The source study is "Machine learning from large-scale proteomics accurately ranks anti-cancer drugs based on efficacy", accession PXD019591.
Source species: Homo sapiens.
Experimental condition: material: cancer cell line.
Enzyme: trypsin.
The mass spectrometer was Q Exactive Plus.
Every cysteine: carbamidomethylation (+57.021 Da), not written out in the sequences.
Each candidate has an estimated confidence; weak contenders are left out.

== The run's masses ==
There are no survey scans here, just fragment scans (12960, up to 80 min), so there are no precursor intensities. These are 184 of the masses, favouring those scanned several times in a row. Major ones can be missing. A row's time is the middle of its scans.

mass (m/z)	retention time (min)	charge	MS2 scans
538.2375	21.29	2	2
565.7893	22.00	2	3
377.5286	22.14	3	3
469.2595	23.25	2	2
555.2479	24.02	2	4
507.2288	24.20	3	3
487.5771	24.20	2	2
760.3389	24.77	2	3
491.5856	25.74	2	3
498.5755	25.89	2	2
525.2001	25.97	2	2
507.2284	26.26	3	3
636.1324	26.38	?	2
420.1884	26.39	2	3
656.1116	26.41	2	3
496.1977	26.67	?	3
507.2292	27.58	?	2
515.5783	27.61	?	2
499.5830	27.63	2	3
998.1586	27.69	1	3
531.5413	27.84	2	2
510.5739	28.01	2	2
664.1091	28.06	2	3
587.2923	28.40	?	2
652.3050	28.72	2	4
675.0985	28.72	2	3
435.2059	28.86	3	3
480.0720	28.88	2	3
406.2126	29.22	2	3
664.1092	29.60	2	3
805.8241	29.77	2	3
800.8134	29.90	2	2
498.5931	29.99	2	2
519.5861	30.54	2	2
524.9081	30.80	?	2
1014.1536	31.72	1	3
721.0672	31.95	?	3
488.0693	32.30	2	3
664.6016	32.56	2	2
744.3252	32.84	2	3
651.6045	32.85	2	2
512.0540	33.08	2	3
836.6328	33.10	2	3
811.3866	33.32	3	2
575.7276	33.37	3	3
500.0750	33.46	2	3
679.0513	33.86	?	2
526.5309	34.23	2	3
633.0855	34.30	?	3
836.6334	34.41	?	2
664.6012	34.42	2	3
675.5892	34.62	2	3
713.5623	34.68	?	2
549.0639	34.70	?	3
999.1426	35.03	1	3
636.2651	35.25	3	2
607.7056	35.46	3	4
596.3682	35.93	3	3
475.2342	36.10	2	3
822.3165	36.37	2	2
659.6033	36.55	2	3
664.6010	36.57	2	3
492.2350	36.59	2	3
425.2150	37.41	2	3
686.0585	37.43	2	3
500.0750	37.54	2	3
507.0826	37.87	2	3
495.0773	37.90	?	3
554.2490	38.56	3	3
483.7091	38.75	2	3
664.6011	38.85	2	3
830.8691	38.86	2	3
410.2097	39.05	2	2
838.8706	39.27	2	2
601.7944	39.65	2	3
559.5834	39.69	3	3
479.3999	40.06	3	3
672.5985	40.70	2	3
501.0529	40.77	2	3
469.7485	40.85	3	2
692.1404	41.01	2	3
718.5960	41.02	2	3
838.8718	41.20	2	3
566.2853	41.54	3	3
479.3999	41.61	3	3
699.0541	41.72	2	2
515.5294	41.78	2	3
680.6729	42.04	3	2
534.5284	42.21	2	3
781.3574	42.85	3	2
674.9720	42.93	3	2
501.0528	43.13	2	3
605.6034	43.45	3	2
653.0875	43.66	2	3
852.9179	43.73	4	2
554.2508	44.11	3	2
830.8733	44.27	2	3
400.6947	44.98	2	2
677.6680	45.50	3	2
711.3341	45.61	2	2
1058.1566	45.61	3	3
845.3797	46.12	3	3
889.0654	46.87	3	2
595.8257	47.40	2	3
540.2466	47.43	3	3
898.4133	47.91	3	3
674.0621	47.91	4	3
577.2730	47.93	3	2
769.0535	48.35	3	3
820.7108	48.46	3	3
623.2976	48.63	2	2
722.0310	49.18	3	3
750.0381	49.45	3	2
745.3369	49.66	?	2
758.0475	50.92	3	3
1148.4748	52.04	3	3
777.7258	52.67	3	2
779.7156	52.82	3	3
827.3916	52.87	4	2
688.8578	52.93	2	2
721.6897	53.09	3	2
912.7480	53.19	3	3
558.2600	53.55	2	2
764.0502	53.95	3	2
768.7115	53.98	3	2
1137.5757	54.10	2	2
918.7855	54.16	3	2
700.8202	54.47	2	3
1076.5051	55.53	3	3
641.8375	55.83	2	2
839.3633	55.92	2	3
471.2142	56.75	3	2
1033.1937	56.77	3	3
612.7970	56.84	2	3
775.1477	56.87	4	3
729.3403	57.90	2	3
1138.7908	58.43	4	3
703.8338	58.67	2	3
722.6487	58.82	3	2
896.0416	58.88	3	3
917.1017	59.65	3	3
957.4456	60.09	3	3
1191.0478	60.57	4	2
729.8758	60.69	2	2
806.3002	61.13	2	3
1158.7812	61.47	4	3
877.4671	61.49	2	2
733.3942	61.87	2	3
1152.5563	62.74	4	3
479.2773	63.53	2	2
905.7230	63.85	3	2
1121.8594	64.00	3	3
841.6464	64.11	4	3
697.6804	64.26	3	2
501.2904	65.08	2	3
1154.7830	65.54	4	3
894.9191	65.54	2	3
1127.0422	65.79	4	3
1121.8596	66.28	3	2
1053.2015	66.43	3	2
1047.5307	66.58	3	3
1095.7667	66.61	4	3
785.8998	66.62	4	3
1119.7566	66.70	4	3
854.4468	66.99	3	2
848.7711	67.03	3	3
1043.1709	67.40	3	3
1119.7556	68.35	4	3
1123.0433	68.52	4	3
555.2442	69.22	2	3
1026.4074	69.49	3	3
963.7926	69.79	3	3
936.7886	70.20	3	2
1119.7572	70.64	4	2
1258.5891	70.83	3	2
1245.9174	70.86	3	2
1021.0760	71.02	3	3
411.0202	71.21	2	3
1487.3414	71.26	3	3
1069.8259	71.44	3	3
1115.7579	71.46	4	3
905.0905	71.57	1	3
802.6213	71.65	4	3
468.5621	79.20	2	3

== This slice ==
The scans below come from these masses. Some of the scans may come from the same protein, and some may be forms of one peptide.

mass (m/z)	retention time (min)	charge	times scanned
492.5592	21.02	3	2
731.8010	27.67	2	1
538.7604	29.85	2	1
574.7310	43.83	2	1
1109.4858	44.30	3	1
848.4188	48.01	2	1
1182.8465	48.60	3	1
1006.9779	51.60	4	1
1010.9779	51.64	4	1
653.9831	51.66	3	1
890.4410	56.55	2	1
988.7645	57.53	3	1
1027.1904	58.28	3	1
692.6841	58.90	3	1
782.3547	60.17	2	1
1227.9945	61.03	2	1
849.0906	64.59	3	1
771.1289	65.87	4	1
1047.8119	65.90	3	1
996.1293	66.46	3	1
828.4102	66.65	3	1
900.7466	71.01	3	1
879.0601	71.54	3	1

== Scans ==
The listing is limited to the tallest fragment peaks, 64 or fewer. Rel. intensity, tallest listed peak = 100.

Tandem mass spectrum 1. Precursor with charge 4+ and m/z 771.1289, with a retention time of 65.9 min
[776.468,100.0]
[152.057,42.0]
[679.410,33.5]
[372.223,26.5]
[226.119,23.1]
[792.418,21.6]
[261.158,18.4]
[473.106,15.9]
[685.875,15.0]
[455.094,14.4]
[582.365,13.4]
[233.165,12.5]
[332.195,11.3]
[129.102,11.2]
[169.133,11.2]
Top candidate: LFAPVPFPSGSTEDVS[+79.9663]PSGPQQPPPLPQK, weak, 50%; LFAPVPFPS[+79.9663]GSTEDVSPSGPQQPPPLPQK, very weak, 15%; LFAPVPFPSGS[+79.9663]TEDVSPSGPQQPPPLPQK, very weak, 15%; LFAPVPFPSGST[+79.9663]EDVSPSGPQQPPPLPQK, very weak, 10%
Too few site-determining ions to place the modification firmly.
From: Inactive tyrosine-protein kinase PRAG1 (PRAG1, Q86YV5)
Fragment annotation (top candidate): 129.102 -> y1-H2O, 226.119 -> int PQ, 233.165 -> a2, 261.158 -> b2, 332.195 -> b3, 372.223 -> y3, 582.365 -> y5, 679.410 -> y6, 685.875 -> y13²⁺, 776.468 -> y7

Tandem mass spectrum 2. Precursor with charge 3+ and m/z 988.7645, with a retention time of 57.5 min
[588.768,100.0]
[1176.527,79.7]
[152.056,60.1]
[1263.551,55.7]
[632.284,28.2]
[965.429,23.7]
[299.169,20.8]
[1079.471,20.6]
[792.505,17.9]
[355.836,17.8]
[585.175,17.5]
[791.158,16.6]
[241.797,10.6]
Top candidate: GIQYIDLS[+79.9663]SDSEDVVSPNCSNTVQEK, very weak, 15%; GIQYIDLSSDS[+79.9663]EDVVSPNCSNTVQEK, very weak, 15%; GIQYIDLSS[+79.9663]DSEDVVSPNCSNTVQEK, very weak, 15%; GIQY[+79.9663]IDLSSDSEDVVSPNCSNTVQEK, very weak, 10%
Too few site-determining ions to place the modification firmly.
From: SWI/SNF-related matrix-associated actin-dependent regulator of chromatin subfamily A containing DEAD/H box 1 (SMARCAD1, Q9H4L7), if the peptide is right
Fragment annotation (top candidate): 299.169 -> b3, 588.768 -> y10²⁺, 632.284 -> y11²⁺, 965.429 -> y8, 1079.471 -> y9, 1176.527 -> y10, 1263.551 -> y11

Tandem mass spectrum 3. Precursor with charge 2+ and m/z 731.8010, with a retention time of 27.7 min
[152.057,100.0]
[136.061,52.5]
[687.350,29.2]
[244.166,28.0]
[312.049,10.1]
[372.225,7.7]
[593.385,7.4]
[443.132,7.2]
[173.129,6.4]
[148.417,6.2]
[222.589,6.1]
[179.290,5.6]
Top candidate: VTSSM[+15.9949]SS[+79.9663]PSMQPK, weak, 40%; VTSS[+79.9663]M[+15.9949]SSPSMQPK, very weak, 15%; VTSSM[+15.9949]S[+79.9663]SPSMQPK, very weak, 10%; VTS[+79.9663]SM[+15.9949]SSPSMQPK, very weak, 10%
Too few site-determining ions to place the modification firmly.
From: Liprin-alpha-1 (PPFIA1, Q13136), if the peptide is right
Fragment annotation (top candidate): 173.129 -> a2, 244.166 -> y2, 372.225 -> y3, 687.350 -> y6

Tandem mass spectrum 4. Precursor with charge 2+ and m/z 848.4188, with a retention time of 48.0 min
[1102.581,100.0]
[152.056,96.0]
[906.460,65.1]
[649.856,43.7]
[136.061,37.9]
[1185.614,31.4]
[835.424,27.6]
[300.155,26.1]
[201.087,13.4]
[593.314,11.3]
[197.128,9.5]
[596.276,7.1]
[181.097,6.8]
Top candidate: EAVIT[+79.9663]PVASATQSVSR, strong, 90%
From: Retinoblastoma-like protein 1 (RBL1, P28749)
Fragment annotation: 197.128 -> int PV, 201.087 -> b2, 300.155 -> b3, 593.314 -> y12-H3PO4²⁺, 649.856 -> y13-H3PO4²⁺, 835.424 -> y8, 906.460 -> y9, 1102.581 -> y11, 1185.614 -> y12-H3PO4

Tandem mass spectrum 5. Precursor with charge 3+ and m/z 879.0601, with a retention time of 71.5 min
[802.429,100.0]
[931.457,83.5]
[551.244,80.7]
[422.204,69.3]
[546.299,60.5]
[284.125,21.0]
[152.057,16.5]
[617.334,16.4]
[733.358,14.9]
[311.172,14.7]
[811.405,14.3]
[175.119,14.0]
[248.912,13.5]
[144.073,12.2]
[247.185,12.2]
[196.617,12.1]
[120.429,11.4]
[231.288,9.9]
Top candidate: [-17.0265]-QLS[+79.9663]QEVTPADLECGLEGQAGSVQR, moderate, 70%; [-17.0265]-QLSQEVT[+79.9663]PADLECGLEGQAGSVQR, very weak, 20%
Too few site-determining ions to place the modification firmly.
From: Uncharacterized protein KIAA1671 (KIAA1671, Q9BY89)
Fragment annotation (top candidate): 175.119 -> y1, 284.125 -> int PAD, 422.204 -> b4-H3PO4, 546.299 -> y5, 551.244 -> b5-H3PO4, 617.334 -> y6, 802.429 -> y8, 931.457 -> y9

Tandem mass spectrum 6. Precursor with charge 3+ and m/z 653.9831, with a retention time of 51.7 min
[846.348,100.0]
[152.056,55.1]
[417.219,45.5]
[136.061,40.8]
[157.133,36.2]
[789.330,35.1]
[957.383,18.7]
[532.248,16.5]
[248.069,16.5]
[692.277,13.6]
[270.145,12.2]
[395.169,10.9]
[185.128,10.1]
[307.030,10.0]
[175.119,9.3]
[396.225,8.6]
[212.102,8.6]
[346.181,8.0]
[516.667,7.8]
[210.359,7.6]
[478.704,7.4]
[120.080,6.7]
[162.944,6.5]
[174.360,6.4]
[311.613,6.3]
Top candidate: AIQTVSCLLQGPCDAGNR, strong, 90%
From: Protein unc-45 homolog A (UNC45A, Q9H3U1)
Fragment annotation: 157.133 -> a2, 175.119 -> y1, 185.128 -> b2, 248.069 -> int SC, 346.181 -> y3, 395.169 -> y7²⁺, 396.225 -> b4-H2O, 417.219 -> y4, 478.704 -> y9-H2O²⁺, 532.248 -> y5, 692.277 -> y6, 789.330 -> y7, 846.348 -> y8, 957.383 -> y9-NH3

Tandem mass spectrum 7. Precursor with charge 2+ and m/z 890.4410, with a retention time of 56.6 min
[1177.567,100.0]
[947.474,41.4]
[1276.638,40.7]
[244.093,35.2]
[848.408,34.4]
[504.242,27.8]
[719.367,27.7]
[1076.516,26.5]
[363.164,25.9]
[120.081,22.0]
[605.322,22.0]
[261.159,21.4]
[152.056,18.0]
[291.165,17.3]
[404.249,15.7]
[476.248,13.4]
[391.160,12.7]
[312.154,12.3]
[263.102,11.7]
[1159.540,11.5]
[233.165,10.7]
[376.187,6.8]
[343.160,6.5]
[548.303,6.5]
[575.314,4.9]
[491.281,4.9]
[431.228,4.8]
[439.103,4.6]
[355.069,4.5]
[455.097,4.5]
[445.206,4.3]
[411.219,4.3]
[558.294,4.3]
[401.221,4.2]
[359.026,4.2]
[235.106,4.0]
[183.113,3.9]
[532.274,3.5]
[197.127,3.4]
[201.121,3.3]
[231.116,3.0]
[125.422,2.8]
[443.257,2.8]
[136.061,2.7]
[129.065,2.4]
Top candidate: GADFLVTEVENGGSLGSK, very strong, 99%
From: Pyruvate kinase PKM (PKM, P14618)
Fragment annotation: 120.081 -> immonium F, 129.065 -> b2, 183.113 -> int VT-H2O, 201.121 -> int VT, 233.165 -> int FL-CO, 235.106 -> int DF-CO, 244.093 -> b3, 261.159 -> int FL, 263.102 -> int DF, 291.165 -> y3, 343.160 -> int VEN, 363.164 -> a4, 376.187 -> int DFL, 391.160 -> b4, 404.249 -> y4, 476.248 -> a5, 491.281 -> y5, 504.242 -> b5, 548.303 -> y6, 605.322 -> y7, 719.367 -> y8, 848.408 -> y9, 947.474 -> y10, 1076.516 -> y11, 1177.567 -> y12, 1276.638 -> y13

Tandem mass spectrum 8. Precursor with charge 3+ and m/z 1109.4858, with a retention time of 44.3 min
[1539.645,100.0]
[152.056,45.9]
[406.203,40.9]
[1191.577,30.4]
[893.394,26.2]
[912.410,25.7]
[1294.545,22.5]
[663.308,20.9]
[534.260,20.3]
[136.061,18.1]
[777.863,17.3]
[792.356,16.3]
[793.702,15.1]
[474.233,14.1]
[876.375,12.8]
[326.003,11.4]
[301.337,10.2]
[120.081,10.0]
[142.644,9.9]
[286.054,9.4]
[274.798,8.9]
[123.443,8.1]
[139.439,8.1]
Top candidate: AAFTTPDHAPLS[+79.9663]PQSSVASSGSEQTEEQGSSR, moderate, 70%; AAFTTPDHAPLSPQS[+79.9663]SVASSGSEQTEEQGSSR, very weak, 10%
Too few site-determining ions to place the modification firmly.
From: Protein Smaug homolog 2 (SAMD4B, Q5PRF9), if the peptide is right
Fragment annotation (top candidate): 120.081 -> immonium F, 406.203 -> y4, 474.233 -> b5-H2O, 534.260 -> y5, 663.308 -> y6, 893.394 -> y8, 912.410 -> b9, 1191.577 -> b12-H3PO4, 1294.545 -> y12, 1539.645 -> y15

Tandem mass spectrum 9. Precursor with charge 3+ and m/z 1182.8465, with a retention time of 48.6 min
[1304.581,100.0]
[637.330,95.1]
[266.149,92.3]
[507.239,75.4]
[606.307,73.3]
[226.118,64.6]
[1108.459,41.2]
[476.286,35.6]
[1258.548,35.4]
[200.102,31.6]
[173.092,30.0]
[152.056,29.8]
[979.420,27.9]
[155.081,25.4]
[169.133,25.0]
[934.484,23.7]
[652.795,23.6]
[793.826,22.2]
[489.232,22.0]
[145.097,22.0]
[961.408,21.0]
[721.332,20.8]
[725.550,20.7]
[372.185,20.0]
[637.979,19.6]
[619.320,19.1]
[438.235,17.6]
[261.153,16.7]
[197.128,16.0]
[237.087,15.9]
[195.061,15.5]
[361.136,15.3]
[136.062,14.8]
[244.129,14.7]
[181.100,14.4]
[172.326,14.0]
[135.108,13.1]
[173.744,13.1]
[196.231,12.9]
Top candidate: ATAQPPAPLSPDSGSPS[+79.9663]PDSGSASPVEEEDVGSSEK, very weak, 25%; ATAQPPAPLSPDSGS[+79.9663]PSPDSGSASPVEEEDVGSSEK, very weak, 25%; ATAQPPAPLSPDSGSPSPDSGSAS[+79.9663]PVEEEDVGSSEK, very weak, 15%; ATAQPPAPLSPDSGSPSPDSGS[+79.9663]ASPVEEEDVGSSEK, very weak, 5%
Too few site-determining ions to place the modification firmly.
From: Tripartite motif-containing protein 16 (TRIM16, O95361), if the peptide is right
Fragment annotation (top candidate): 145.097 -> a2, 155.081 -> b2-H2O, 169.133 -> int PV-CO, 173.092 -> b2, 197.128 -> int PV, 200.102 -> int AQ, 226.118 -> b3-H2O, 244.129 -> b3, 266.149 -> int PPA, 361.136 -> int GSSE, 372.185 -> b4, 476.286 -> int PPAPL, 489.232 -> y5-H2O, 507.239 -> y5, 606.307 -> y6, 619.320 -> b7-H2O, 637.330 -> b7, 652.795 -> y12²⁺, 721.332 -> y7, 961.408 -> y9-H2O, 979.420 -> y9, 1108.459 -> y10, 1304.581 -> y12

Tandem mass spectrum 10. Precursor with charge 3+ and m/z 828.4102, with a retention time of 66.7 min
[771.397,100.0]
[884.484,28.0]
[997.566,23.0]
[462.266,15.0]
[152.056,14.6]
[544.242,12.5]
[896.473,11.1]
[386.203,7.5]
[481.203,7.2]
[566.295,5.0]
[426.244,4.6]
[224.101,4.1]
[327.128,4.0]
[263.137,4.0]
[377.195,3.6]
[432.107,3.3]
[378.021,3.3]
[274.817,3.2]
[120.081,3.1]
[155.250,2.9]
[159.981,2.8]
Top candidate: [+42.0106]-GSAS[+79.9663]PGLSSVSPSHLLLPPDTVSR, moderate, 80%; [+42.0106]-GS[+79.9663]ASPGLSSVSPSHLLLPPDTVSR, very weak, 5%
Too few site-determining ions to place the modification firmly.
From: SAM pointed domain-containing Ets transcription factor (SPDEF, O95238)
Fragment annotation (top candidate): 327.128 -> b4-H3PO4, 377.195 -> y7-H2O²⁺, 386.203 -> y7²⁺, 462.266 -> y4, 481.203 -> b6-H3PO4, 771.397 -> y7, 884.484 -> y8, 997.566 -> y9

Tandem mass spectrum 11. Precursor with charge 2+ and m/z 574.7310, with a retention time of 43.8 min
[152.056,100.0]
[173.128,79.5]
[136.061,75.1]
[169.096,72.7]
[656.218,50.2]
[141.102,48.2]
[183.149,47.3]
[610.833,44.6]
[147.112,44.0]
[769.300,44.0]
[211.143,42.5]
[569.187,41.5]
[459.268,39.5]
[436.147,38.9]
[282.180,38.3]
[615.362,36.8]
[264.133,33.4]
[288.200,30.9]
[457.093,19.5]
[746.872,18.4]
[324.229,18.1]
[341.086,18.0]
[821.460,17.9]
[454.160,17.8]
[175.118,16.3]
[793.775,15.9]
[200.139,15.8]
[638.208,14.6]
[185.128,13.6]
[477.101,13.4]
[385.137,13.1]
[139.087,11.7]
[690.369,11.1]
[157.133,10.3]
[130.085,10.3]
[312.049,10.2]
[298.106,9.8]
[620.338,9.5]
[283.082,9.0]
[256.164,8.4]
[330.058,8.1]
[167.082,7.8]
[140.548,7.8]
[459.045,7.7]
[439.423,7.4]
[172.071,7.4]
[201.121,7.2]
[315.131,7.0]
Top candidate: none found

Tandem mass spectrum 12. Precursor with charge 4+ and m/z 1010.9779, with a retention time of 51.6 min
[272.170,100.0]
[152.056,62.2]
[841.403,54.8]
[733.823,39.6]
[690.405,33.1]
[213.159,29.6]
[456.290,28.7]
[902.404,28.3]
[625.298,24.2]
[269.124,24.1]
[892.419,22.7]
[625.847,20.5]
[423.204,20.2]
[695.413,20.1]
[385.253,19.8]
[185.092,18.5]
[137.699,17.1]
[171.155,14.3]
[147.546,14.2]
Top candidate: IVVGSSVAPGNTAPSPSSPTS[+79.9663]PTSDATTSLEM[+15.9949]NNPHAIPR, very weak, 10%; IVVGSSVAPGNTAPSPSS[+79.9663]PTSPTSDATTSLEM[+15.9949]NNPHAIPR, very weak, 10%; IVVGSSVAPGNTAPS[+79.9663]PSSPTSPTSDATTSLEM[+15.9949]NNPHAIPR, very weak, 10%; IVVGSS[+79.9663]VAPGNTAPSPSSPTSPTSDATTSLEM[+15.9949]NNPHAIPR, very weak, 10%
Too few site-determining ions to place the modification firmly.
From: Protein numb homolog (NUMB, P49757), if the peptide is right
Fragment annotation (top candidate): 213.159 -> b2, 269.124 -> int PGN, 272.170 -> y2, 385.253 -> y3, 456.290 -> y4, 690.405 -> y6, 695.413 -> b8-H2O

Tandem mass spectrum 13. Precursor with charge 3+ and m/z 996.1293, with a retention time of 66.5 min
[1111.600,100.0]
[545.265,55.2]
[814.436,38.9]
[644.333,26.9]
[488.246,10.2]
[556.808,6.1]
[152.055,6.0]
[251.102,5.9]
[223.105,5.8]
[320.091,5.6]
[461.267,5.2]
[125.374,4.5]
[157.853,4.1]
Top candidate: SYVS[+79.9663]EPELATLSGDM[+15.9949]AQPSLGLVGPESR, very weak, 25%; SYVSEPELATLS[+79.9663]GDM[+15.9949]AQPSLGLVGPESR, very weak, 15%; SYVSEPELAT[+79.9663]LSGDM[+15.9949]AQPSLGLVGPESR, very weak, 10%; SY[+79.9663]VSEPELATLSGDM[+15.9949]AQPSLGLVGPESR, very weak, 5%
Too few site-determining ions to place the modification firmly.
From: Pleckstrin homology domain-containing family A member 7 (PLEKHA7, Q6IQ23), if the peptide is right
Fragment annotation (top candidate): 223.105 -> a2, 251.102 -> b2, 320.091 -> int GDM[+15.9949], 488.246 -> y4, 545.265 -> y5, 644.333 -> y6, 814.436 -> y8, 1111.600 -> y11

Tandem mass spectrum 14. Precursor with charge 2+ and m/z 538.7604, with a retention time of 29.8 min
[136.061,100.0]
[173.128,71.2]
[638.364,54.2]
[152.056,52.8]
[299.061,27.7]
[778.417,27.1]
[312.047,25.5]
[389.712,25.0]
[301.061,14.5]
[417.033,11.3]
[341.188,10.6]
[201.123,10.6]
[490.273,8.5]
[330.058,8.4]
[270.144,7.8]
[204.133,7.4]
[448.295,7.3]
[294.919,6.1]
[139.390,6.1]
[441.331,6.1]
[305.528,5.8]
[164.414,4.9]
Top candidate: TVS[+79.9663]APSLHGK, very strong, 99%
From: Pleckstrin homology domain-containing family A member 7 (PLEKHA7, Q6IQ23)
Fragment annotation: 173.128 -> a2, 201.123 -> b2, 204.133 -> y2, 270.144 -> b3-H3PO4, 341.188 -> y3, 389.712 -> y8-H3PO4²⁺, 638.364 -> y6, 778.417 -> y8-H3PO4

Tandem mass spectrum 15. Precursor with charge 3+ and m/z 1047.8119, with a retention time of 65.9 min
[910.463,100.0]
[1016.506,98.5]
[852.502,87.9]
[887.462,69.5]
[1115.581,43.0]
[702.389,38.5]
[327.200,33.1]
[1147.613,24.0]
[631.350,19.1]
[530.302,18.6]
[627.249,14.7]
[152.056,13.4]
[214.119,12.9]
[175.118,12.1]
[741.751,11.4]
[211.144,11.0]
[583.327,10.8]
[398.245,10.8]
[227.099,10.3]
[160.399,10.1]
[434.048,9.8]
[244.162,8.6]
Top candidate: EAMCPGVS[+79.9663]GEDSSLLLATQVEGQATNLQR, very weak, 25%; EAMCPGVSGEDSSLLLAT[+79.9663]QVEGQATNLQR, very weak, 20%; EAMCPGVSGEDSS[+79.9663]LLLATQVEGQATNLQR, very weak, 20%; EAMCPGVSGEDS[+79.9663]SLLLATQVEGQATNLQR, very weak, 20%
Too few site-determining ions to place the modification firmly.
From: Junction plakoglobin (JUP, P14923)
Fragment annotation (top candidate): 175.118 -> y1, 530.302 -> y4, 631.350 -> y5, 702.389 -> y6, 887.462 -> y8, 1016.506 -> y9, 1115.581 -> y10

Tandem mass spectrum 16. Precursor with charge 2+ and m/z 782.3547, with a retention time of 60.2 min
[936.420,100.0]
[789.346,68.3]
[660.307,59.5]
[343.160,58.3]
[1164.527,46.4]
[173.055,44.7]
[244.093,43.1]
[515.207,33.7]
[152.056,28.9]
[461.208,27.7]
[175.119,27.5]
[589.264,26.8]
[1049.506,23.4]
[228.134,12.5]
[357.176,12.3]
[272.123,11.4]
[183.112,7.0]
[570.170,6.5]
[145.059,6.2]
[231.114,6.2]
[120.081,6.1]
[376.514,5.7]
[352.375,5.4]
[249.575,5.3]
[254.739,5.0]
Top candidate: [+43.0058]-EVQDLFEAQGNDR, strong, 90%
From: Protein unc-45 homolog A (UNC45A, Q9H3U1)
Fragment annotation: 120.081 -> immonium F, 145.059 -> a1, 173.055 -> b1, 175.119 -> y1, 228.134 -> int VQ, 244.093 -> int QD, 272.123 -> b2, 343.160 -> int VQD, 357.176 -> int QDL, 461.208 -> y4, 515.207 -> b4, 589.264 -> y5, 660.307 -> y6, 789.346 -> y7, 936.420 -> y8, 1049.506 -> y9, 1164.527 -> y10

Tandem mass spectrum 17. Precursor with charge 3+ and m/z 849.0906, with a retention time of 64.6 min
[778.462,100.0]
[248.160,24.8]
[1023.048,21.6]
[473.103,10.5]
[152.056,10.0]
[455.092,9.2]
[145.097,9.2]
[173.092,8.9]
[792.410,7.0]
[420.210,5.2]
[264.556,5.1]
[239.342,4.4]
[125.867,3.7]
Top candidate: TATES[+79.9663]FASDPILYRPVAVALDTK, very weak, 30%; TATESFAS[+79.9663]DPILYRPVAVALDTK, very weak, 25%
Too few site-determining ions to place the modification firmly.
From: Pyruvate kinase PKM (PKM, P14618), if the peptide is right
Fragment annotation (top candidate): 145.097 -> a2, 173.092 -> b2, 248.160 -> y2, 778.462 -> y14²⁺, 1023.048 -> y19-H3PO4²⁺

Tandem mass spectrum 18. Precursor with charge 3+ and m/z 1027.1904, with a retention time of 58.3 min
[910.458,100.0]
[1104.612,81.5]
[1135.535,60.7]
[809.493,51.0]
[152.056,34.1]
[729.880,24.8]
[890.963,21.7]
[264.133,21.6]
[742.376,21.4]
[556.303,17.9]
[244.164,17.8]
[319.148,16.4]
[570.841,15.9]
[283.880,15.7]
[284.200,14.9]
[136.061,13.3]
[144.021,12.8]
Top candidate: unassigned

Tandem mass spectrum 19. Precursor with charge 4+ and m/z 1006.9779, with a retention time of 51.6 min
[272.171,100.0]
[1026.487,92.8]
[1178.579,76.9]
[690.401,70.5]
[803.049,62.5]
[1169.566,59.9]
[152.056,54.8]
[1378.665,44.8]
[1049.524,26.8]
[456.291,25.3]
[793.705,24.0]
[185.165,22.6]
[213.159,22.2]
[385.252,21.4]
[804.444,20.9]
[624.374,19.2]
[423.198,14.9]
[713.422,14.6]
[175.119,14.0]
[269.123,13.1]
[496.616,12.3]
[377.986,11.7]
Top candidate: IVVGSSVAPGNTAPS[+79.9663]PSSPTSPTSDATTSLEMNNPHAIPR, very weak, 25%; IVVGSSVAPGNTAPSPSS[+79.9663]PTSPTSDATTSLEMNNPHAIPR, very weak, 25%; IVVGSSVAPGNTAPSPSSPTS[+79.9663]PTSDATTSLEMNNPHAIPR, very weak, 20%; IVVGSSVAPGNTAPSPS[+79.9663]SPTSPTSDATTSLEMNNPHAIPR, very weak, 5%
Too few site-determining ions to place the modification firmly.
From: Protein numb homolog (NUMB, P49757), if the peptide is right
Fragment annotation (top candidate): 175.119 -> y1, 185.165 -> a2, 213.159 -> b2, 269.123 -> int PGN, 272.171 -> y2, 385.252 -> y3, 456.291 -> y4, 624.374 -> b7-H2O, 690.401 -> y6, 713.422 -> b8, 804.444 -> y7, 1026.487 -> y19²⁺, 1049.524 -> y9, 1178.579 -> y10, 1378.665 -> y12

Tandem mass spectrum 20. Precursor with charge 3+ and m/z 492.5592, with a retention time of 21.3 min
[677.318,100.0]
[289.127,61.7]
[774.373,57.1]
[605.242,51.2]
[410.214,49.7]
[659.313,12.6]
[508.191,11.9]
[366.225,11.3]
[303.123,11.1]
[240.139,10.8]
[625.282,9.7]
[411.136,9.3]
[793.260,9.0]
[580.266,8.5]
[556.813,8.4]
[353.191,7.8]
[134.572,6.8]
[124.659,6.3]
Top candidate: RSS[+79.9663]PPPPPSGSSSR, weak, 60%; RS[+79.9663]SPPPPPSGSSSR, very weak, 30%
Too few site-determining ions to place the modification firmly.
From: Zinc finger protein 318 (ZNF318, Q5VUA4)
Fragment annotation (top candidate): 303.123 -> b5²⁺, 410.214 -> b4-H3PO4, 411.136 -> b3, 508.191 -> b4, 580.266 -> y6, 605.242 -> b5, 659.313 -> y7-H2O, 677.318 -> y7, 774.373 -> y8

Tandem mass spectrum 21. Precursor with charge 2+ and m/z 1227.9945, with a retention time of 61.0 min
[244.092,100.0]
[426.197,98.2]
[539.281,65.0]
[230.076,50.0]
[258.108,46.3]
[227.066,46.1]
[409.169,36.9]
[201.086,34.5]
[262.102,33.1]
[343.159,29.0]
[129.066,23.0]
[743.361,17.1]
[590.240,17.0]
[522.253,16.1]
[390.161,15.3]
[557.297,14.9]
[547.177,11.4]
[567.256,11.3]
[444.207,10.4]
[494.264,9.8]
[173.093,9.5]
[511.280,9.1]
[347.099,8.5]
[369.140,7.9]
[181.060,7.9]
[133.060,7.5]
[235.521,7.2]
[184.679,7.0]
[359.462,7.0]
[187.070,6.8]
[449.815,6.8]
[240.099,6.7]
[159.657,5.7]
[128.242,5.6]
Top candidate: DNLTLWTSDSAGEECDAAEGAEN, strong, 90%
From: 14-3-3 protein theta (YWHAQ, P27348)
Fragment annotation: 129.066 -> int AG, 133.060 -> y1, 173.093 -> int AE-CO, 187.070 -> int GE, 201.086 -> int AE, 230.076 -> b2, 240.099 -> int AGE-H2O, 244.092 -> y2-H2O, 258.108 -> int AGE, 262.102 -> y2, 343.159 -> b3, 347.099 -> int CDA, 390.161 -> y4, 426.197 -> b4-H2O, 444.207 -> b4, 539.281 -> b5-H2O, 557.297 -> b5, 590.240 -> y6, 743.361 -> b6

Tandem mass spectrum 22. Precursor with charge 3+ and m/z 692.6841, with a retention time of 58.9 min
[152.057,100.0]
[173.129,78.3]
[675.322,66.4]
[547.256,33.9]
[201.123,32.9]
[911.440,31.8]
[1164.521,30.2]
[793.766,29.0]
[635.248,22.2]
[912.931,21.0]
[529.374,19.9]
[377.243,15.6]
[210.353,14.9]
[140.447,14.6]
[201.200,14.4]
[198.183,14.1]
Top candidate: TVLVALDTVSCLEQGNNSR, weak, 60%
From: Chromosome-associated kinesin KIF4A (KIF4A, O95239) (or a close relative), if the peptide is right
Fragment annotation: 173.129 -> a2, 201.123 -> b2, 547.256 -> y5, 675.322 -> y6, 1164.521 -> y10

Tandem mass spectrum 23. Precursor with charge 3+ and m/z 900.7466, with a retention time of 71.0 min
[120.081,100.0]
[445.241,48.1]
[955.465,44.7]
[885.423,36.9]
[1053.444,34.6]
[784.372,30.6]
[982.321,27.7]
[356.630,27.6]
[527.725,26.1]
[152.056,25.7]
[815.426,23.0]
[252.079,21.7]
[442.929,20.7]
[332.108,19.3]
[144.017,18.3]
Top candidate: LEDPTEVTPGLSFFNPVCAT[+79.9663]PNSK, weak, 60%
From: Chromosome-associated kinesin KIF4A (KIF4A, O95239) (or a close relative), if the peptide is right
Fragment annotation: 120.081 -> immonium F, 445.241 -> y4, 784.372 -> b7, 885.423 -> b8, 955.465 -> y9-H3PO4, 1053.444 -> y9

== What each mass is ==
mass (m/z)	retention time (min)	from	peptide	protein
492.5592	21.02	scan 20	RSS[+79.9663]PPPPPSGSSSR (site uncertain)	ZNF318
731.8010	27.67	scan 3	VTSSM[+15.9949]SS[+79.9663]PSMQPK (only a guess)	PPFIA1, if the peptide is right
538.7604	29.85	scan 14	TVS[+79.9663]APSLHGK	PLEKHA7
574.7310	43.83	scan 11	unassigned	-
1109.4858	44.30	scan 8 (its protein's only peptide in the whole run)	AAFTTPDHAPLS[+79.9663]PQSSVASSGSEQTEEQGSSR (uncertain)	SAMD4B, if the peptide is right (rests on one peptide)
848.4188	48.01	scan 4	EAVIT[+79.9663]PVASATQSVSR	RBL1
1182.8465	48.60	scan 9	ATAQPPAPLSPDSGSPS[+79.9663]PDSGSASPVEEEDVGSSEK (only a guess)	TRIM16, if the peptide is right
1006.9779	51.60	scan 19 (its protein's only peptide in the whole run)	IVVGSSVAPGNTAPS[+79.9663]PSSPTSPTSDATTSLEMNNPHAIPR (only a guess)	NUMB, if the peptide is right (rests on one peptide)
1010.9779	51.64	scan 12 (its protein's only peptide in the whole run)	IVVGSSVAPGNTAPSPSSPTS[+79.9663]PTSDATTSLEM[+15.9949]NNPHAIPR (only a guess)	NUMB, if the peptide is right (rests on one peptide)
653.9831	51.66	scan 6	AIQTVSCLLQGPCDAGNR	UNC45A
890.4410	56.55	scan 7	GADFLVTEVENGGSLGSK	PKM
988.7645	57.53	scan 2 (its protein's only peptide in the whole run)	GIQYIDLS[+79.9663]SDSEDVVSPNCSNTVQEK (only a guess)	SMARCAD1, if the peptide is right (rests on one peptide)
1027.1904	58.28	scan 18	unassigned	-
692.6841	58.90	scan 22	TVLVALDTVSCLEQGNNSR (uncertain)	KIF4A (or a close relative), if the peptide is right
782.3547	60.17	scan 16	[+43.0058]-EVQDLFEAQGNDR	UNC45A
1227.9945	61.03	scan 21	DNLTLWTSDSAGEECDAAEGAEN	YWHAQ
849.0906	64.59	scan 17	TATES[+79.9663]FASDPILYRPVAVALDTK (only a guess)	PKM, if the peptide is right
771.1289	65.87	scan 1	LFAPVPFPSGSTEDVS[+79.9663]PSGPQQPPPLPQK (site uncertain)	PRAG1
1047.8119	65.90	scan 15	EAMCPGVS[+79.9663]GEDSSLLLATQVEGQATNLQR (site uncertain)	JUP
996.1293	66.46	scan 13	SYVS[+79.9663]EPELATLSGDM[+15.9949]AQPSLGLVGPESR (only a guess)	PLEKHA7, if the peptide is right
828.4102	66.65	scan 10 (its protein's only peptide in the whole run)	[+42.0106]-GSAS[+79.9663]PGLSSVSPSHLLLPPDTVSR (site uncertain)	SPDEF (rests on one peptide)
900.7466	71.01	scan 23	LEDPTEVTPGLSFFNPVCAT[+79.9663]PNSK (uncertain)	KIF4A (or a close relative), if the peptide is right
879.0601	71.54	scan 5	[-17.0265]-QLS[+79.9663]QEVTPADLECGLEGQAGSVQR (site uncertain)	KIAA1671

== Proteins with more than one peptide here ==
- Scans 6 and 16: 2 peptides of Protein unc-45 homolog A (UNC45A, Q9H3U1). These scans cover residues 414-431 and 807-819 of its 944 residues.